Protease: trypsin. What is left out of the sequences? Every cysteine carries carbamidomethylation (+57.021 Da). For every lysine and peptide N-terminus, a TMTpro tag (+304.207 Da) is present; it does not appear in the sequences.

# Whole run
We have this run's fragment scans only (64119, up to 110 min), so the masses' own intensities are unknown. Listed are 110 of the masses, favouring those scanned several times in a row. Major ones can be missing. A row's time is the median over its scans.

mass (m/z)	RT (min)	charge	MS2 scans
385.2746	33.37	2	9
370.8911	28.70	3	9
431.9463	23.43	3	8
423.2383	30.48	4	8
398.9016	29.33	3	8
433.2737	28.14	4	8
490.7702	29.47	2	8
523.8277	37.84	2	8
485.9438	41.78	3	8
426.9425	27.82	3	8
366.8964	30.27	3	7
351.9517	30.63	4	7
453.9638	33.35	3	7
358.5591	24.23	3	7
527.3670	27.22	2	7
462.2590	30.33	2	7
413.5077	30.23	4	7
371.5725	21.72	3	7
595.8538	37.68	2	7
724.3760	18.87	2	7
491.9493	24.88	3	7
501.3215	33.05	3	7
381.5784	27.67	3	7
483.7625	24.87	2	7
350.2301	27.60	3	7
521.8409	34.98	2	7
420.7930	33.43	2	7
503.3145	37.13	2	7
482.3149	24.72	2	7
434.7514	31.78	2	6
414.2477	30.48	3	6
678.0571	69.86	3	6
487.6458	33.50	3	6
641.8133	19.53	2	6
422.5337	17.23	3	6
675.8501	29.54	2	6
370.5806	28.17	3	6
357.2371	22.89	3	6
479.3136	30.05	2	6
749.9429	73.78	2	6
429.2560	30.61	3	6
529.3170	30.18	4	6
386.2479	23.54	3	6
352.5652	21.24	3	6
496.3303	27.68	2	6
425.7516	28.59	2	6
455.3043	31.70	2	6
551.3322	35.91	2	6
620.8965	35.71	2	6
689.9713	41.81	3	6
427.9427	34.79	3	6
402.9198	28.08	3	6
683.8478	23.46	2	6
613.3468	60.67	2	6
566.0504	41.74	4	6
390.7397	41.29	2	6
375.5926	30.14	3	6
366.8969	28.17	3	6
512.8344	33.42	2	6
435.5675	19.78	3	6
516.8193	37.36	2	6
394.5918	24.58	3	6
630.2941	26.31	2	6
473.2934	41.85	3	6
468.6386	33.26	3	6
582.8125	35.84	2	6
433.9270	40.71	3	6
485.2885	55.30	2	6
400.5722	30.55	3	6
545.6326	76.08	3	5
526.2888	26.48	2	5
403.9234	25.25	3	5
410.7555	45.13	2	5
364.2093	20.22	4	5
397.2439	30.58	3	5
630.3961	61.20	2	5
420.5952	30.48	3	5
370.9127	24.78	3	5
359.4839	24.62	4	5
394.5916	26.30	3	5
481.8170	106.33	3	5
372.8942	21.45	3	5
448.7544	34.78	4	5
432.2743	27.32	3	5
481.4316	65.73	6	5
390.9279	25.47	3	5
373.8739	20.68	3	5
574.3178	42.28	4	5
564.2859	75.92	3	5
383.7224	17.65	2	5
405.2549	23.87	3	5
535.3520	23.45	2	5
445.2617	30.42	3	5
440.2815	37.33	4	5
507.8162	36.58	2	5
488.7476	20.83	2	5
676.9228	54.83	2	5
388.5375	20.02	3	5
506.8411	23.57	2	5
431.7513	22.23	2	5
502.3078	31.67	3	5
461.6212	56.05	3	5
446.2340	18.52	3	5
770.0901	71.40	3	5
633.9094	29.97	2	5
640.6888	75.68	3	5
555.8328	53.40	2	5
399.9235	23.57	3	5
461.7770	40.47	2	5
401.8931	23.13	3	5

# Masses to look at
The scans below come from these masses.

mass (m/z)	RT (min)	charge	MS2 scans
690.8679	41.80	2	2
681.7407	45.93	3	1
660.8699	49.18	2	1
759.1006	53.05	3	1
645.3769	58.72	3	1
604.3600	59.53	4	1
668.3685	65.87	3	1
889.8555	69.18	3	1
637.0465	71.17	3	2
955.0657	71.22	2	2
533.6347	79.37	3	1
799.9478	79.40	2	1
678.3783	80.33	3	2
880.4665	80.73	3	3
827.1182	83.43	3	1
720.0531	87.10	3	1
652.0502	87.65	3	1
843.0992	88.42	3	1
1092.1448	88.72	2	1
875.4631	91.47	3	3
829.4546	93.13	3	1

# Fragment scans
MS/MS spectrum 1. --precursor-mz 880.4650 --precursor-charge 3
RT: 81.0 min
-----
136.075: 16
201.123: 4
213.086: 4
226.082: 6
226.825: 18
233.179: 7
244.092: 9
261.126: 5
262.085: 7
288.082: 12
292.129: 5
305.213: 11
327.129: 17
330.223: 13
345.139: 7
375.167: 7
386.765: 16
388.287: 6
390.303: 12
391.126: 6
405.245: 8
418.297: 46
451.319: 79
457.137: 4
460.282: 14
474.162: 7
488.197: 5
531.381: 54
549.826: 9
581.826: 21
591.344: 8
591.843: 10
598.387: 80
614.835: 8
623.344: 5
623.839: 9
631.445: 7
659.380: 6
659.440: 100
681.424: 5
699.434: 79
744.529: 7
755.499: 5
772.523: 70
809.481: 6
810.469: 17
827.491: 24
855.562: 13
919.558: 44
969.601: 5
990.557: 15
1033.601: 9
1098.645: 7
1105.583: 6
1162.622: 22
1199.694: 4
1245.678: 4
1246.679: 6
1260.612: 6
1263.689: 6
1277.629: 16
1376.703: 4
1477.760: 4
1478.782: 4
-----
Annotation: 451.319 y1 +K, 598.387 y2 +F, 699.434 y3 +T, 827.491 y4 +Q, 990.557 y5 +Y, 1105.583 y6 +D, 1277.629 y8 +DG, 1376.703 y9 +V, 418.297 b1 +L, 531.381 b2 +I, 659.440 b3 +Q, 772.523 b4 +L, 919.558 b5 +M[+15.9949], 1033.601 b6 +N, 1263.689 b8 +ET, 681.424 y3-H2O, 809.481 y4-H2O, 810.469 y4-NH3, 405.245 y4-H2O 2+, 1260.612 y8-NH3, 755.499 b4-NH3, 855.562 b5-CH4SO, 969.601 b6-CH4SO, 1098.645 b7-CH4SO, 1199.694 b8-CH4SO, 1245.678 b8-H2O, 390.303 a1, 631.445 a3, 744.529 a4, 201.123 TV internal, 226.082 NE-H2O internal, 244.092 NE internal, 261.126 LM[+15.9949] internal, 262.085 M[+15.9949]N internal, 288.082 DGD internal, 292.129 YQ internal, 327.129 NET-H2O internal, 345.139 NET internal, 375.167 LM[+15.9949]N internal, 391.126 M[+15.9949]NE internal, 136.075 immonium Y, 305.213 intact tag, 1246.679 b8-H2O isotope
Peptide matches: {"LIQLM[+15.9949]NETVDGDYQTFK": "99%"}

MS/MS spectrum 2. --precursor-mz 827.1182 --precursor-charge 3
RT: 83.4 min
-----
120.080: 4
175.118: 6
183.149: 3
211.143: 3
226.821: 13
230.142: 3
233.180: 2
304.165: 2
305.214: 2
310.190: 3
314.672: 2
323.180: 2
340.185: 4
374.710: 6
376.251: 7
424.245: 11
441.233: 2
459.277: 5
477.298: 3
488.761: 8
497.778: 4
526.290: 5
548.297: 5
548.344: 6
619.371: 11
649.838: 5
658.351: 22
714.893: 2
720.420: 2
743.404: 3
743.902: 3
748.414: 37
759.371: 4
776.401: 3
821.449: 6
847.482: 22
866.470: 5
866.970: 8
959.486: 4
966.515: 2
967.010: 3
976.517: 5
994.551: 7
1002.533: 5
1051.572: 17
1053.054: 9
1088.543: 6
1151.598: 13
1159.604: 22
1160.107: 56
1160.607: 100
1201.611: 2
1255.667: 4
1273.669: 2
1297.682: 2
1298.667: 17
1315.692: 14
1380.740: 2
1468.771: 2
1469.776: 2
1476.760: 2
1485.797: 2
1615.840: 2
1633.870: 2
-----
Annotation: 175.118 y1 +R, 459.277 y3 +QR, 230.142 y3 2+, 776.401 y6 +TSE, 976.517 y8 +TV, 488.761 y8 2+, 1315.692 y11 +PLE, 658.351 y11 2+, 714.893 y12 2+ +L, 1485.797 y13 +G, 743.404 y13 2+, 866.470 y15 2+ +VF, 966.515 y17 2+ +AE, 376.251 b1 +A, 477.298 b2 +T, 619.371 b4 +AA, 748.414 b5 +E, 847.482 b6 +V, 994.551 b7 +F, 1051.572 b8 +G, 759.371 y6-NH3, 959.486 y8-NH3, 1201.611 y10-NH3, 1297.682 y11-H2O, 1298.667 y11-NH3, 649.838 y11-NH3 2+, 1468.771 y13-NH3, 1615.840 y14-NH3, 720.420 a5, 821.449 precursor-NH3 3+, 183.149 LP-CO internal, 211.143 LP internal, 304.165 VFG internal, 340.185 PLE internal, 441.233 PLET internal, 120.080 immonium F, 305.214 intact tag, 743.902 y13 2+ isotope, 866.970 y15 2+ isotope, 967.010 y17 2+ isotope, 1469.776 y13-NH3 isotope
Peptide matches: {"ATAAEVFGLPLETVTSEQRR": "99%"}

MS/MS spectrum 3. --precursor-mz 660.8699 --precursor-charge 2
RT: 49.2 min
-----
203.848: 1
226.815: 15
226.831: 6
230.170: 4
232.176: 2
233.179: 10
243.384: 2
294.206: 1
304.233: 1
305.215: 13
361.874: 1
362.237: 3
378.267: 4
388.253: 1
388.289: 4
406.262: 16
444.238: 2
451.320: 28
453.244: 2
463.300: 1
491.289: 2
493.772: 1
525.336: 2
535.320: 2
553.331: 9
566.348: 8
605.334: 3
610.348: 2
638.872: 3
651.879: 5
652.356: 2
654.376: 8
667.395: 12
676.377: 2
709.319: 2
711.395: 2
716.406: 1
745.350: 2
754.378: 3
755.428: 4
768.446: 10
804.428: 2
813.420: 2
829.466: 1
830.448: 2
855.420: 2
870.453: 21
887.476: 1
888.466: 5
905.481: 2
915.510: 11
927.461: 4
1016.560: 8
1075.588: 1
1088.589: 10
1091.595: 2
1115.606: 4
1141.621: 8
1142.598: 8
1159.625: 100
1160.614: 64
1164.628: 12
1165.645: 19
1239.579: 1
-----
Annotation: 716.406 y7, 830.448 y8 +N, 491.289 b1 +W, 605.334 b2 +N, 676.377 b3 +A, 804.428 b4 +Q, 905.481 b5 +T, 1075.588 b7 +VA, 813.420 y8-NH3, 887.476 b5-H2O, 888.466 b5-NH3, 463.300 a1, 652.356 precursor-NH3 2+, 305.215 intact tag
Peptide matches: {"WNAQTVAAR": "90%"}

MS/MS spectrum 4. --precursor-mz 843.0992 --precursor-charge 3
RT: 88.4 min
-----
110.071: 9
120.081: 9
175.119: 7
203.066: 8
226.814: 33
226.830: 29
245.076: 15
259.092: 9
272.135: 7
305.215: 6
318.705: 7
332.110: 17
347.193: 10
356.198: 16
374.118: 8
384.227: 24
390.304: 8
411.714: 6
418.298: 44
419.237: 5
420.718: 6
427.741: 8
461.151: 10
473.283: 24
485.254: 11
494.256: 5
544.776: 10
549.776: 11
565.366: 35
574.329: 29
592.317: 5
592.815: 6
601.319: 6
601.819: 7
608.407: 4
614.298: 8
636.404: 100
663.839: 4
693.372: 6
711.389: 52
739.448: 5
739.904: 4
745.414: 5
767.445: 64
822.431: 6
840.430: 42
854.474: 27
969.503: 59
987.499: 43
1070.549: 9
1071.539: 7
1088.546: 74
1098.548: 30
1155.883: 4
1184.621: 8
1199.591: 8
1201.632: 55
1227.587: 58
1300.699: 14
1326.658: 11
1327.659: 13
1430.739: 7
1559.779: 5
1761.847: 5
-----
Annotation: 175.119 y1 +R, 473.283 y4 +ALN, 574.329 y5 +T, 711.389 y6 +H, 356.198 y6 2+, 840.430 y7 +E, 420.718 y7 2+, 987.499 y8 +F, 494.256 y8 2+, 1088.546 y9 +T, 544.776 y9 2+, 1201.632 y10 +L, 601.319 y10 2+, 1300.699 y11 +V, 418.298 b1 +I, 565.366 b2 +F, 636.404 b3 +A, 767.445 b4 +M, 854.474 b5 +S, 969.503 b6 +D, 1098.548 b7 +E, 1227.587 b8 +E, 1326.658 b9 +V, 272.135 y2-NH3, 693.372 y6-H2O, 347.193 y6-H2O 2+, 411.714 y7-H2O 2+, 592.317 y10-H2O 2+, 390.304 a1, 608.407 a3, 739.448 a4, 1070.549 a7, 1199.591 a8, 203.066 SD internal, 245.076 DE internal, 259.092 EE internal, 332.110 SDE internal, 374.118 DEE internal, 461.151 SDEE internal, 110.071 immonium H, 120.081 immonium F, 305.215 intact tag, 592.815 y10-H2O 2+ isotope, 601.819 y10 2+ isotope, 1327.659 b9 isotope
Peptide matches: {"IFAMSDEEVLTFEHTALNR": "99%"}

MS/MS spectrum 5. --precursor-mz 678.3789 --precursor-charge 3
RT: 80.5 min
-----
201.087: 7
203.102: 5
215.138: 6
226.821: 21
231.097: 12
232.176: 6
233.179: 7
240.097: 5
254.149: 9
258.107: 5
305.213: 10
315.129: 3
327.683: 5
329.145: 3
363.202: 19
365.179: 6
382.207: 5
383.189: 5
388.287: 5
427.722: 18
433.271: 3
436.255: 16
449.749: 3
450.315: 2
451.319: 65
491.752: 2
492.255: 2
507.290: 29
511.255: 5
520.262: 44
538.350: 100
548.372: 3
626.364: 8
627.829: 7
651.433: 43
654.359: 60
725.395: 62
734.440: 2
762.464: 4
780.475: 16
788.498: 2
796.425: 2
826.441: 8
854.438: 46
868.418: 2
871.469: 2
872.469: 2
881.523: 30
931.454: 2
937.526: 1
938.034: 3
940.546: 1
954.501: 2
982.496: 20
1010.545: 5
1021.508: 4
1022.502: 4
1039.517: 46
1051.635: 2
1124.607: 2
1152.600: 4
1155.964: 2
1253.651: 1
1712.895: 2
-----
Annotation: 451.319 y1 +K, 538.350 y2 +S, 651.433 y3 +L, 780.475 y4 +E, 881.523 y5 +T, 1051.635 y7 +GI, 436.255 b1 +M, 507.290 b2 +A, 654.359 b3 +F, 725.395 b4 +A, 854.438 b5 +E, 982.496 b6 +Q, 1039.517 b7 +G, 1152.600 b8 +I, 1253.651 b9 +T, 762.464 y4-H2O, 1021.508 b7-H2O, 626.364 a3, 826.441 a5, 954.501 a6, 1124.607 a8, 201.087 AE internal, 203.102 TE-CO internal, 215.138 IT internal, 231.097 TE internal, 240.097 EQ-H2O internal, 258.107 EQ internal, 315.129 EQG internal, 329.145 AEQ internal, 305.213 intact tag
Peptide matches: {"MAFAEQGITELSK": "99%"}

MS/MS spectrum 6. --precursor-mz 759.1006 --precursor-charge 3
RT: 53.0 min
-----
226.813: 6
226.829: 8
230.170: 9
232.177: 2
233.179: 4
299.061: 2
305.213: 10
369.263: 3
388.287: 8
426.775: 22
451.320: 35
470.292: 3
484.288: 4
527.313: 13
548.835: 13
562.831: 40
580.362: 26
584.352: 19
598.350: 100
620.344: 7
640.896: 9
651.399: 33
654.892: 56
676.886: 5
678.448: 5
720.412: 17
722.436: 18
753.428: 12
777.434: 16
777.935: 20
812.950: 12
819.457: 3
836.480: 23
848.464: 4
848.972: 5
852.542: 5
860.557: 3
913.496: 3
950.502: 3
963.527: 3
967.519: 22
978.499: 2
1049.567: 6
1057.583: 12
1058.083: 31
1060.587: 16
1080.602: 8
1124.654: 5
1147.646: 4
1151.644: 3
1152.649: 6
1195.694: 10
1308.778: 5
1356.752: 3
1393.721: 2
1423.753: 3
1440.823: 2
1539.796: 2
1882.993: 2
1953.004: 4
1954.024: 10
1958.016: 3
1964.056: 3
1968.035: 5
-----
Annotation: 451.320 y1 +K, 580.362 y2 +E, 651.399 y3 +A, 722.436 y4 +A, 836.480 y5 +N, 967.519 y6 +M, 1080.602 y7 +I, 1151.644 y8 +A, 1423.753 y11 +SNA, 369.263 b1 2+ +K, 852.542 b2 +D, 426.775 b2 2+, 470.292 b3 2+ +S, 527.313 b4 2+ +N, 1124.654 b5 +A, 562.831 b5 2+, 1195.694 b6 +A, 598.350 b6 2+, 1308.778 b7 +I, 654.892 b7 2+, 720.412 b8 2+ +M, 777.434 b9 2+ +N, 812.950 b10 2+ +A, 848.464 b11 2+ +A, 819.457 y5-NH3, 950.502 y6-NH3, 753.428 precursor-NH3 3+, 305.213 intact tag, 777.935 b9 2+ isotope, 848.972 b11 2+ isotope
Peptide matches: {"KDSNAAIMNAAEK": "99%"}

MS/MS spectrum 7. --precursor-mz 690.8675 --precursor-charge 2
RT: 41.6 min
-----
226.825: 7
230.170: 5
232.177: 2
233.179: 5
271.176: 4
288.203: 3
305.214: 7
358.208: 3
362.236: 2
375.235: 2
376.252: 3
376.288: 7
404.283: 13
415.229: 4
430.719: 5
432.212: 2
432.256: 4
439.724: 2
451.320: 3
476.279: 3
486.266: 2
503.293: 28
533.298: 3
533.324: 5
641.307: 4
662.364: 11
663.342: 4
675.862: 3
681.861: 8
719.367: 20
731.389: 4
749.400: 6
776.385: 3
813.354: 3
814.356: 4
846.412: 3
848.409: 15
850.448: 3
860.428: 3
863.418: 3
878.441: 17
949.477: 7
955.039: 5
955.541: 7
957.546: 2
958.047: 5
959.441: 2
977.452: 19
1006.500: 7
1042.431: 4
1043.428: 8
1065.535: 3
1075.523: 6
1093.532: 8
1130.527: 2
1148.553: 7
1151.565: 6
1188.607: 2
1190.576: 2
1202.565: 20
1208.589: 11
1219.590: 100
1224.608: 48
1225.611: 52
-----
Annotation: 288.203 y2 +LR, 375.235 y3 +S, 432.256 y4 +G, 503.293 y5 +A, 719.367 y7 +SE, 848.409 y8 +E, 977.452 y9 +E, 404.283 b1 +V, 533.324 b2 +E, 662.364 b3 +E, 749.400 b4 +S, 878.441 b5 +E, 949.477 b6 +A, 1006.500 b7 +G, 1093.532 b8 +S, 271.176 y2-NH3, 358.208 y3-NH3, 415.229 y4-NH3, 486.266 y5-NH3, 959.441 y9-H2O, 731.389 b4-H2O, 860.428 b5-H2O, 1075.523 b8-H2O, 1188.607 b9-H2O, 376.288 a1, 850.448 a5, 1065.535 a8, 681.861 precursor-H2O 2+, 305.214 intact tag
Peptide matches: {"VEESEAGSLR": "99%"}

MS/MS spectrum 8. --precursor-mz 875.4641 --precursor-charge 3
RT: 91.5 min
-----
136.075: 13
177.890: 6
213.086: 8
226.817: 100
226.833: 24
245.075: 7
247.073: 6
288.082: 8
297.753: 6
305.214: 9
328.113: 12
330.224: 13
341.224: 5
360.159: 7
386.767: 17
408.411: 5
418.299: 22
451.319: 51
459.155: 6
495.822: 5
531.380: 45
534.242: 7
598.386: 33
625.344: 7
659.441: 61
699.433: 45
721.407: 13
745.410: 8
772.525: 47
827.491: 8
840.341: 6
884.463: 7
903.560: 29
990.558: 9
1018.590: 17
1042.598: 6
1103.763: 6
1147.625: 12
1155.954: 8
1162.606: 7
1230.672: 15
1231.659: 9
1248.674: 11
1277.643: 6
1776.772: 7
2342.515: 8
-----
Against scan 1, the neutral mass is about 15.00 Da lighter. The peaks in common include scan 1's b3, b4, y1, y2, y3, y4, y5 and y8. Moved by the same mass: that scan's b6 to 1018.590, b8 to 1248.674.
Annotation: 451.319 y1 +K, 598.386 y2 +F, 699.433 y3 +T, 827.491 y4 +Q, 990.558 y5 +Y, 1162.606 y7 +GD, 1277.643 y8 +D, 418.299 b1 +L, 531.380 b2 +I, 659.441 b3 +Q, 772.525 b4 +L, 903.560 b5 +M, 1018.590 b6 +N[+0.9840], 1147.625 b7 +E, 1248.674 b8 +T, 1230.672 b8-H2O, 1231.659 b8-NH3, 245.075 N[+0.9840]E internal, 247.073 MN[+0.9840] internal, 288.082 DGD internal, 360.159 LMN[+0.9840] internal, 136.075 immonium Y, 305.214 intact tag
Peptide matches: {"LIQLMN[+0.9840]ETVDGDYQTFK": "99%"}

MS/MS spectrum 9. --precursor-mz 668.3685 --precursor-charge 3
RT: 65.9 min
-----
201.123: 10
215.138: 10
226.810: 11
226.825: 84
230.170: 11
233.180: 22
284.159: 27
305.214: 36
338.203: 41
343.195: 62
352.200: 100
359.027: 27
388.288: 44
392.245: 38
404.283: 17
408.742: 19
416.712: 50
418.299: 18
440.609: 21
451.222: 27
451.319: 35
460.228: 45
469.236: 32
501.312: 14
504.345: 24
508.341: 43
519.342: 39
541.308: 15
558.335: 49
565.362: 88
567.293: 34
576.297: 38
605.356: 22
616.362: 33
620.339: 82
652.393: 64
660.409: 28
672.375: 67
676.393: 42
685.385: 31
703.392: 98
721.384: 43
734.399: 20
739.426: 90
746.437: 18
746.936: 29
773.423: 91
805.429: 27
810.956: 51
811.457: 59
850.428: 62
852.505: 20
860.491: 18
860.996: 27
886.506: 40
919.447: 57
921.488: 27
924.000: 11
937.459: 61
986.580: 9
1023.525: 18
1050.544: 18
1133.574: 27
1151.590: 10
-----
Annotation: 451.319 y1 +K, 508.341 y2 +G, 565.362 y3 +G, 652.393 y4 +S, 739.426 y5 +S, 852.505 y6 +L, 392.245 b1 +S, 620.339 b3 +PM, 721.384 b4 +T, 850.428 b5 +E, 937.459 b6 +S, 1050.544 b7 +L, 1151.590 b8 +T, 919.447 b6-H2O, 1133.574 b8-H2O, 305.214 intact tag
Peptide matches: {"SPMTESLTLSSGGK": "99%"}

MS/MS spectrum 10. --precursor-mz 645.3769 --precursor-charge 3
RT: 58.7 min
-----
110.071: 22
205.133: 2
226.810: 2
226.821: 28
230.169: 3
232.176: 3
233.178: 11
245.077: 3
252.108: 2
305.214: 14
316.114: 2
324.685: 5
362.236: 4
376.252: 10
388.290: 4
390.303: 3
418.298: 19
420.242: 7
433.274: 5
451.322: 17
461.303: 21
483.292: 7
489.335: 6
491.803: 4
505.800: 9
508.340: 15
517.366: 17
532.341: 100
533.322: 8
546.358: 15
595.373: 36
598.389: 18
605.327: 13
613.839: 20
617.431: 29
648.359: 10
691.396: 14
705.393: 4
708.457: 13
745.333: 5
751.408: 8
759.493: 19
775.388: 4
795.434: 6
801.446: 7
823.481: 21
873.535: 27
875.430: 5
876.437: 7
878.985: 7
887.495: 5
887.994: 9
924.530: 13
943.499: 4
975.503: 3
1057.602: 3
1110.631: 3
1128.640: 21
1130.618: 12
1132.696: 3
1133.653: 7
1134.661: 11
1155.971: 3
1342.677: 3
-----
Annotation: 451.322 y1 +K, 508.340 y2 +G, 595.373 y3 +S, 708.457 y4 +I, 823.481 y5 +D, 924.530 y6 +T, 418.298 b1 +I, 517.366 b2 +V, 759.493 b4 +LE, 873.535 b5 +N, 505.800 b6 2+ +H, 613.839 b8 2+ +TD, 605.327 b8-NH3 2+, 390.303 a1, 110.071 immonium H, 305.214 intact tag
Peptide matches: {"IVLENHTDISGK": "99%"}

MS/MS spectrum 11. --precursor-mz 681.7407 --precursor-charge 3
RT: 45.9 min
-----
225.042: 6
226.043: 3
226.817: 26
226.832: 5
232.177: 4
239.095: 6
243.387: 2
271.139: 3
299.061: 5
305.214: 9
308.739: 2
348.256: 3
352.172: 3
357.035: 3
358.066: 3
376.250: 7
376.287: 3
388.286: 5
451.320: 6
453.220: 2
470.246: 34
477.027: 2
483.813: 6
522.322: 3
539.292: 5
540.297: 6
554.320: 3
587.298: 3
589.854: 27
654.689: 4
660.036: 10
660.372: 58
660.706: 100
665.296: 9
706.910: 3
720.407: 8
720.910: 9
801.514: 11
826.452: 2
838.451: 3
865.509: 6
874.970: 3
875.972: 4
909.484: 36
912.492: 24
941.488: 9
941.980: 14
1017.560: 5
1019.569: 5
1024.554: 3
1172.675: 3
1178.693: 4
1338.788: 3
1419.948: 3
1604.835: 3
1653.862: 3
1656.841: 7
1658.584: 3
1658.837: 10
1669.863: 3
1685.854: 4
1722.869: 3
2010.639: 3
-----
Annotation: 451.320 y1 +K, 865.509 y5, 539.292 y7 2+ +PD, 483.813 b4 2+, 1178.693 b6 +PD, 589.854 b6 2+, 801.514 y5-CH4SO, 305.214 intact tag
Peptide matches: {"GTAKPDPAVM[+15.9949]K": "85%"}

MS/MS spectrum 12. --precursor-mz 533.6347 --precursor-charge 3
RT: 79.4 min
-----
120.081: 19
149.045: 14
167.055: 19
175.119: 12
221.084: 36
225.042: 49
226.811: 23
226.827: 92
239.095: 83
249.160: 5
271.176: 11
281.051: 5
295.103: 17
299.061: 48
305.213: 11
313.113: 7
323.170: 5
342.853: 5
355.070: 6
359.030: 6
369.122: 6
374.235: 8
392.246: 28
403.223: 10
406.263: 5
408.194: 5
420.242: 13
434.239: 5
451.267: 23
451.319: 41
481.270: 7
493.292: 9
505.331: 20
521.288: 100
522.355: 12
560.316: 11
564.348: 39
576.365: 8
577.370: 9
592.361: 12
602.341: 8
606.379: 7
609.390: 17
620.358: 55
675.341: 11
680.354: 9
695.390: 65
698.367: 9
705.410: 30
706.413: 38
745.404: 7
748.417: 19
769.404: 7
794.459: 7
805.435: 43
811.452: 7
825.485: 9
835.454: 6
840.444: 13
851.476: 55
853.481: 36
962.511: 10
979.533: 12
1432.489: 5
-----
Annotation: 175.119 y1 +R, 451.267 y3 +YL, 564.348 y4 +L, 695.390 y5 +M, 794.459 y6 +V, 851.476 y7 +G, 979.533 y8 +Q, 403.223 y10 3+ +EV, 392.246 b1 +S, 521.288 b2 +E, 620.358 b3 +V, 748.417 b4 +Q, 805.435 b5 +G, 271.176 y2-NH3, 434.239 y3-NH3, 962.511 y8-NH3, 602.341 b3-H2O, 493.292 a2, 592.361 a3, 408.194 MLY internal, 305.213 intact tag
Peptide matches: {"SEVQGVMLYLR": "99%"}

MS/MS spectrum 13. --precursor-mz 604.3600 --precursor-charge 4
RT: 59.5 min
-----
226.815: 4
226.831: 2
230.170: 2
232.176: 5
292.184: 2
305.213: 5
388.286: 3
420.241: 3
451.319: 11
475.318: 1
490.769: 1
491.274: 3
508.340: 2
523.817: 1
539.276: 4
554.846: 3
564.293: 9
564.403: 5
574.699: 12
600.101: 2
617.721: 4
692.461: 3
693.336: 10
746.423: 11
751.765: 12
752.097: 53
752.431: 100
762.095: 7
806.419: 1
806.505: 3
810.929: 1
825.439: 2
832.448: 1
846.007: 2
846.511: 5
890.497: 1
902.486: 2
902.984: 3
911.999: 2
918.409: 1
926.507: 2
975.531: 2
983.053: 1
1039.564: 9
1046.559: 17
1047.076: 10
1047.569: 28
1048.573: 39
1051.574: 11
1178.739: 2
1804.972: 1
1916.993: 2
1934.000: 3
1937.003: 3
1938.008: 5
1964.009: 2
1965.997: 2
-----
Annotation: 451.319 y1 +K, 564.403 y2 +L, 692.461 y4 +GA, 806.505 y5 +N, 574.699 y10 3+, 564.293 b3 +GSD, 693.336 b4 +E, 806.419 b5 +L, 539.276 b7 2+ +RD, 890.497 b11 2+, 746.423 b8-H2O 2+, 600.101 precursor-NH3 4+, 305.213 intact tag
Peptide matches: {"GSDELRDKVNGALK": "99%"}

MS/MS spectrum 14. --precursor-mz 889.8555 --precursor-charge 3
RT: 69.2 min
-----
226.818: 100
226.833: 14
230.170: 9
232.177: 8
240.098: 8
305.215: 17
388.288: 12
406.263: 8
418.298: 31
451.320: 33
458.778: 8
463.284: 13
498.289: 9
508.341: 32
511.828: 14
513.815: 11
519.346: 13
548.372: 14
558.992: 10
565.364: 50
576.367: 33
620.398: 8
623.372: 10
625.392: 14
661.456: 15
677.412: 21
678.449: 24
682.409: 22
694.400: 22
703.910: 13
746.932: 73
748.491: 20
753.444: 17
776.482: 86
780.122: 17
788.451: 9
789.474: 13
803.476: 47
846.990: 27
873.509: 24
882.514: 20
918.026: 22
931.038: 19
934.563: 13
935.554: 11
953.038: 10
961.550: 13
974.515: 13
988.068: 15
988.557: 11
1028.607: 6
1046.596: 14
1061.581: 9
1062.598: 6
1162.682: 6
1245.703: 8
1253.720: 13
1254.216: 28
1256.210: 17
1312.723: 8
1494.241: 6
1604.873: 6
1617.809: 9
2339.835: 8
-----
Annotation: 451.320 y1 +K, 508.341 y2 +G, 623.372 y3 +D, 694.400 y4 +A, 935.554 y6 +QI, 1162.682 y8 +NI, 1046.596 y14 2+, 406.263 b1 +T, 463.284 b2 +G, 576.367 b3 +I, 788.451 b5 +PD, 974.515 b7 +AD, 703.910 b8 2+ +K, 753.444 b9 2+ +V, 931.038 b12 2+ +NIQ, 789.474 y5-H2O, 548.372 a3, 305.215 intact tag
Peptide matches: {"TGIPDADKVNIQIADGK": "99%"}

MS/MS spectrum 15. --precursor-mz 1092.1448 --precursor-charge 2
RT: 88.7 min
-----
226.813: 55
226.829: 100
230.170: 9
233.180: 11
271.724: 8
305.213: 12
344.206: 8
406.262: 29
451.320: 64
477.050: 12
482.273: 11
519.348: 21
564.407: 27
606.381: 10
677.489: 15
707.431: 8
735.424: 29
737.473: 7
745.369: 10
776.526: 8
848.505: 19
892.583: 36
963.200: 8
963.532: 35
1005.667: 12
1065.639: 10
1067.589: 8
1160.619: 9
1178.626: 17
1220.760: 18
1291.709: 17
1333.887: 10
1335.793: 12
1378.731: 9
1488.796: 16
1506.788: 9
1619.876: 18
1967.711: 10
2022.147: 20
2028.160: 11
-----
Annotation: 451.320 y1 +K, 564.407 y2 +I, 677.489 y3 +L, 892.583 y5 +SQ, 1005.667 y6 +I, 1220.760 y8 +SQ, 1335.793 y9 +D, 406.262 b1 +T, 519.348 b2 +I, 606.381 b3 +S, 735.424 b4 +E, 848.505 b5 +I, 963.532 b6 +D, 1178.626 b8 +SQ, 1291.709 b9 +I, 1378.731 b10 +S, 1506.788 b11 +Q, 1619.876 b12 +L, 1160.619 b8-H2O, 1488.796 b11-H2O, 707.431 a4, 305.213 intact tag
Peptide matches: {"TISEIDSQISQLIK": "99%"}

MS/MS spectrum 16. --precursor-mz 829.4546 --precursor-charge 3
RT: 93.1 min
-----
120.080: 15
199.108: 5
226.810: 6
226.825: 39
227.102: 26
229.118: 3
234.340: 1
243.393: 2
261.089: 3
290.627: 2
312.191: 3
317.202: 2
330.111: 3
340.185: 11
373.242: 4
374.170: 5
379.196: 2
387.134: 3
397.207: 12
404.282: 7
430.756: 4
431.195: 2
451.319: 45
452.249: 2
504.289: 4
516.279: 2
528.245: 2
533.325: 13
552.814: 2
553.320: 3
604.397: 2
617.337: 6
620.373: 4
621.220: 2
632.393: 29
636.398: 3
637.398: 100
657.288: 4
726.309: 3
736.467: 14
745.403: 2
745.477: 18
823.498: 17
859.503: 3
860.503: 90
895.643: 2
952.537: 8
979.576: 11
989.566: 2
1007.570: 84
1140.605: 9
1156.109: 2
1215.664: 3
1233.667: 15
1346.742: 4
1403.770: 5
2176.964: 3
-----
Annotation: 451.319 y1 +K, 637.398 y2 +W, 736.467 y3 +V, 823.498 y4 +S, 952.537 y5 +E, 1140.605 y7 +GM, 404.282 b1 +V, 533.325 b2 +E, 632.393 b3 +V, 745.477 b4 +L, 860.503 b5 +D, 1007.570 b6 +F, 1233.667 b8 +PE, 1346.742 b9 +L, 1403.770 b10 +G, 620.373 y2-NH3, 989.566 b6-H2O, 1215.664 b8-H2O, 604.397 a3, 979.576 a6, 199.108 PE-CO internal, 227.102 PE internal, 229.118 EV internal, 261.089 ME internal, 340.185 PEL internal, 374.170 FPE internal, 397.207 PELG internal, 431.195 ELGM internal, 528.245 PELGM internal, 657.288 PELGME internal, 120.080 immonium F
Peptide matches: {"VEVLDFPELGMESVWK": "99%"}

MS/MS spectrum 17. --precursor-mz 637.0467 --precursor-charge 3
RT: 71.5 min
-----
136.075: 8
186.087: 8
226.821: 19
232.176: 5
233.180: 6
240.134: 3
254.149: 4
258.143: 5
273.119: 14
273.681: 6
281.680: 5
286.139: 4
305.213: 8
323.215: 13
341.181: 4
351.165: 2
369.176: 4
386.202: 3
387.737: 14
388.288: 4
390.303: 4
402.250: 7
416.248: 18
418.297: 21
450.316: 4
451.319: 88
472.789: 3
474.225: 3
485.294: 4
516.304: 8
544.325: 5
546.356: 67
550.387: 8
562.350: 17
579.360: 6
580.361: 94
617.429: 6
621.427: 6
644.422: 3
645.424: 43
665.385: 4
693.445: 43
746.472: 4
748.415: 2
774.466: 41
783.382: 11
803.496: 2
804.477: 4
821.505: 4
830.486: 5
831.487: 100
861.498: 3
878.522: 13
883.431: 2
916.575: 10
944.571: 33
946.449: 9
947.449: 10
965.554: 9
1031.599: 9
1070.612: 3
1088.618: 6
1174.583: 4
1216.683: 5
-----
Annotation: 451.319 y1 +K, 580.361 y2 +E, 693.445 y3 +L, 821.505 y4 +Q, 878.522 y5 +G, 965.554 y6 +S, 418.297 b1 +L, 546.356 b2 +Q, 645.424 b3 +V, 774.466 b4 +E, 831.487 b5 +G, 944.571 b6 +L, 1031.599 b7 +S, 1088.618 b8 +G, 1216.683 b9 +Q, 562.350 y2-H2O, 281.680 y2-H2O 2+, 803.496 y4-H2O, 804.477 y4-NH3, 402.250 y4-H2O 2+, 861.498 y5-NH3, 1070.612 b8-H2O, 390.303 a1, 617.429 a3, 746.472 a4, 916.575 a6, 186.087 GQ internal, 240.134 GLS-H2O internal, 258.143 GLS internal, 273.119 SGQ internal, 286.139 VEG internal, 386.202 LSGQ internal, 305.213 intact tag
Peptide matches: {"LQVEGLSGQLEK": "99%"}

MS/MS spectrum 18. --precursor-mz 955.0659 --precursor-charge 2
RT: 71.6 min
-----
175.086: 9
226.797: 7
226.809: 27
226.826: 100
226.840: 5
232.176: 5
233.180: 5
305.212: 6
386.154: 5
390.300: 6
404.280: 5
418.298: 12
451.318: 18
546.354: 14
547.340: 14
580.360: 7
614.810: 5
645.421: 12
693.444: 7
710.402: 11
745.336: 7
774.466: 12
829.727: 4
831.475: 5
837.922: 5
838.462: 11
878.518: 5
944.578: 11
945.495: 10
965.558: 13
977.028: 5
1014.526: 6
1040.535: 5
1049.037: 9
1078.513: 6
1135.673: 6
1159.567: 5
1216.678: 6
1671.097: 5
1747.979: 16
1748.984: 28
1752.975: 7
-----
Same neutral mass as scan 17, at another charge and at about the same time. Shared peaks include that scan's b5, b6, b9, y1, y2, y3, y5 and y6.
Annotation: 451.318 y1 +K, 580.360 y2 +E, 693.444 y3 +L, 878.518 y5 +GQ, 965.558 y6 +S, 1135.673 y8 +GL, 418.298 b1 +L, 546.354 b2 +Q, 645.421 b3 +V, 774.466 b4 +E, 831.475 b5 +G, 944.578 b6 +L, 1216.678 b9 +SGQ, 390.300 a1, 305.212 intact tag
Peptide matches: {"LQVEGLSGQLEK": "99%"}

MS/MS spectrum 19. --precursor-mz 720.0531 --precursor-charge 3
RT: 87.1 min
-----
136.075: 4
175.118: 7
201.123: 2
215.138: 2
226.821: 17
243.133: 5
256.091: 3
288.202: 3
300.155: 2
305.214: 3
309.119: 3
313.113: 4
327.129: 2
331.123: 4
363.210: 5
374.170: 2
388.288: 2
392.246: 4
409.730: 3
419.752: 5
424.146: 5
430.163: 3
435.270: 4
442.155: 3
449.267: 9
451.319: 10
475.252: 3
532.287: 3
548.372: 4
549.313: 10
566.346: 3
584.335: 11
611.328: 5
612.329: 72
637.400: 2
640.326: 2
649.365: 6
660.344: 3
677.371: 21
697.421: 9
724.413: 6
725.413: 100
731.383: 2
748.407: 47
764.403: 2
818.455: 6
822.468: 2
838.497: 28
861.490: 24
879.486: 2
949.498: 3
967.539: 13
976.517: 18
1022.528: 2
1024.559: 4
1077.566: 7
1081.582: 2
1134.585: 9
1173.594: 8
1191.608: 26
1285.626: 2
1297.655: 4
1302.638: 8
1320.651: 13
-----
Annotation: 175.118 y1 +R, 288.202 y2 +L, 435.270 y3 +F, 549.313 y4 +N, 677.371 y5 +Q, 748.407 y6 +A, 861.490 y7 +I, 976.517 y8 +D, 1077.566 y9 +T, 1134.585 y10 +G, 1191.608 y11 +G, 1320.651 y12 +E, 392.246 b1 +S, 449.267 b2 +G, 612.329 b3 +Y, 725.413 b4 +L, 838.497 b5 +L, 967.539 b6 +E, 1024.559 b7 +G, 1081.582 b8 +G, 1297.655 b10 +TD, 532.287 y4-NH3, 660.344 y5-NH3, 731.383 y6-NH3, 1173.594 y11-H2O, 1302.638 y12-H2O, 584.335 a3, 697.421 a4, 215.138 LE-CO internal, 243.133 LE internal, 300.155 LEG internal, 331.123 GGTD internal, 136.075 immonium Y, 305.214 intact tag
Peptide matches: {"SGYLLEGGTDIAQNFLR": "99%"}

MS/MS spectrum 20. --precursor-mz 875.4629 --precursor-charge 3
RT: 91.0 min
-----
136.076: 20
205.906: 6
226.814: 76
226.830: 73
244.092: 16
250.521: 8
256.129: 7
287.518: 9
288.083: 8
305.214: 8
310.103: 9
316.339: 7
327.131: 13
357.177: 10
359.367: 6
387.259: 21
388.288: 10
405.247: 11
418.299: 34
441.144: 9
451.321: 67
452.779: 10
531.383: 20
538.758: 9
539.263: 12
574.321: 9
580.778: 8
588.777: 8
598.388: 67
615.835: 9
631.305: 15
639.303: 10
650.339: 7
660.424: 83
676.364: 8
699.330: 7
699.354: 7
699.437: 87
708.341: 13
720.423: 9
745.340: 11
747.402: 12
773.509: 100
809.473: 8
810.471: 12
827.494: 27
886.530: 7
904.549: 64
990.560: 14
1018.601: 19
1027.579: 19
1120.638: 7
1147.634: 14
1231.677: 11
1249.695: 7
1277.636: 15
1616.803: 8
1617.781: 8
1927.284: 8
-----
Same precursor as scan 8 and at about the same time. A modification may sit on another residue here, which would move the fragments between the two sites. Shared peaks include that scan's b6, b7, y1, y2, y3, y4, y5 and y8.
Annotation: 451.321 y1 +K, 598.388 y2 +F, 699.437 y3 +T, 827.494 y4 +Q, 990.560 y5 +Y, 1277.636 y8 +DGD, 418.299 b1 +L, 531.383 b2 +I, 660.424 b3 +Q[+0.9840], 773.509 b4 +L, 904.549 b5 +M, 1018.601 b6 +N, 1147.634 b7 +E, 810.471 y4-NH3, 405.247 y4-H2O 2+, 244.092 NE internal, 288.083 DGD internal, 136.076 immonium Y, 305.214 intact tag
Peptide matches: {"LIQ[+0.9840]LMNETVDGDYQTFK": "99%"}

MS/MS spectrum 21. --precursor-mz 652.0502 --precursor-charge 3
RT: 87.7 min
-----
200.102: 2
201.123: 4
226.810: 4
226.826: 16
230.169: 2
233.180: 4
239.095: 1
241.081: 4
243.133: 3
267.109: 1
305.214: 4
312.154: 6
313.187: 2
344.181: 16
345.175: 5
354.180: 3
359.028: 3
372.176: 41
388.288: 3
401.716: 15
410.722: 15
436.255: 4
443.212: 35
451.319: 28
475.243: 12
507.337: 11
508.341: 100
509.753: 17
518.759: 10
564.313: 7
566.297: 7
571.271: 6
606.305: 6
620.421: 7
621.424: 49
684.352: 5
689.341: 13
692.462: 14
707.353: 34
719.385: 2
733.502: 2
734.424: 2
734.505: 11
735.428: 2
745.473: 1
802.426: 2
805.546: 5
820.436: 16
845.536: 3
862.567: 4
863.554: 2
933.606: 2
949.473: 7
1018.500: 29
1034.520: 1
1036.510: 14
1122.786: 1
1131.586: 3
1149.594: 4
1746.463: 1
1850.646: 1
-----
Annotation: 451.319 y1 +K, 508.341 y2 +G, 621.424 y3 +L, 692.462 y4 +A, 805.546 y5 +L, 606.305 b3 +GDE, 707.353 b4 +T, 820.436 b5 +L, 949.473 b6 +E, 1036.510 b7 +S, 1149.594 b8 +L, 689.341 b4-H2O, 802.426 b5-H2O, 1018.500 b7-H2O, 1131.586 b8-H2O, 201.123 SL internal, 243.133 LE internal, 344.181 ETL internal, 305.214 intact tag
Peptide matches: {"GDETLESLLALGK": "99%"}

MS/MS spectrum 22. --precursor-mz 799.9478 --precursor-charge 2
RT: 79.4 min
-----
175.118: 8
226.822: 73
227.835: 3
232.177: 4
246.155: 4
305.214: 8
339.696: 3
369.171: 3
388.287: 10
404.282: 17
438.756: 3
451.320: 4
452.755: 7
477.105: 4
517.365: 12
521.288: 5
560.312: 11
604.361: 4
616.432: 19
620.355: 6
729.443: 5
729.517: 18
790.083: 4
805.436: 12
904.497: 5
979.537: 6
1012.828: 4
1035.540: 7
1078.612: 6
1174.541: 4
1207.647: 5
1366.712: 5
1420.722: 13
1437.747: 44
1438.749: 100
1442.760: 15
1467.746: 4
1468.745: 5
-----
Same neutral mass as scan 12, in a different charge state and at about the same time. Shared peaks include that scan's b2, b3, b5, y1 and y8.
Annotation: 175.118 y1 +R, 979.537 y8, 1078.612 y9 +V, 1207.647 y10 +E, 521.288 b2 +SE, 620.355 b3 +V, 805.436 b5 +QG, 904.497 b6 +V, 1035.540 b7 +M, 305.214 intact tag
Peptide matches: {"SEVQGVMLYLR": "90%"}

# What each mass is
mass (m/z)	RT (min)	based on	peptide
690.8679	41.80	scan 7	VEESEAGSLR
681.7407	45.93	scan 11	GTAKPDPAVM[+15.9949]K
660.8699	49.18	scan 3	WNAQTVAAR
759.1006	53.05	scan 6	KDSNAAIMNAAEK
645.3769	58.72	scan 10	IVLENHTDISGK
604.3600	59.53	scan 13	GSDELRDKVNGALK
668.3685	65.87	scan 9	SPMTESLTLSSGGK
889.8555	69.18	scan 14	TGIPDADKVNIQIADGK
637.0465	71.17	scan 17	LQVEGLSGQLEK
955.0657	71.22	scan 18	LQVEGLSGQLEK
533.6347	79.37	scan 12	SEVQGVMLYLR
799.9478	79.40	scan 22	SEVQGVMLYLR
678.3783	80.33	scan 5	MAFAEQGITELSK
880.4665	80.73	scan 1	LIQLM[+15.9949]NETVDGDYQTFK
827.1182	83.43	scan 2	ATAAEVFGLPLETVTSEQRR
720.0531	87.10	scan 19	SGYLLEGGTDIAQNFLR
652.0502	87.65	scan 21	GDETLESLLALGK
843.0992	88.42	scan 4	IFAMSDEEVLTFEHTALNR
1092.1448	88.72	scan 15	TISEIDSQISQLIK
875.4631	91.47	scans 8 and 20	LIQLMN[+0.9840]ETVDGDYQTFK
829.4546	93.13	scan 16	VEVLDFPELGMESVWK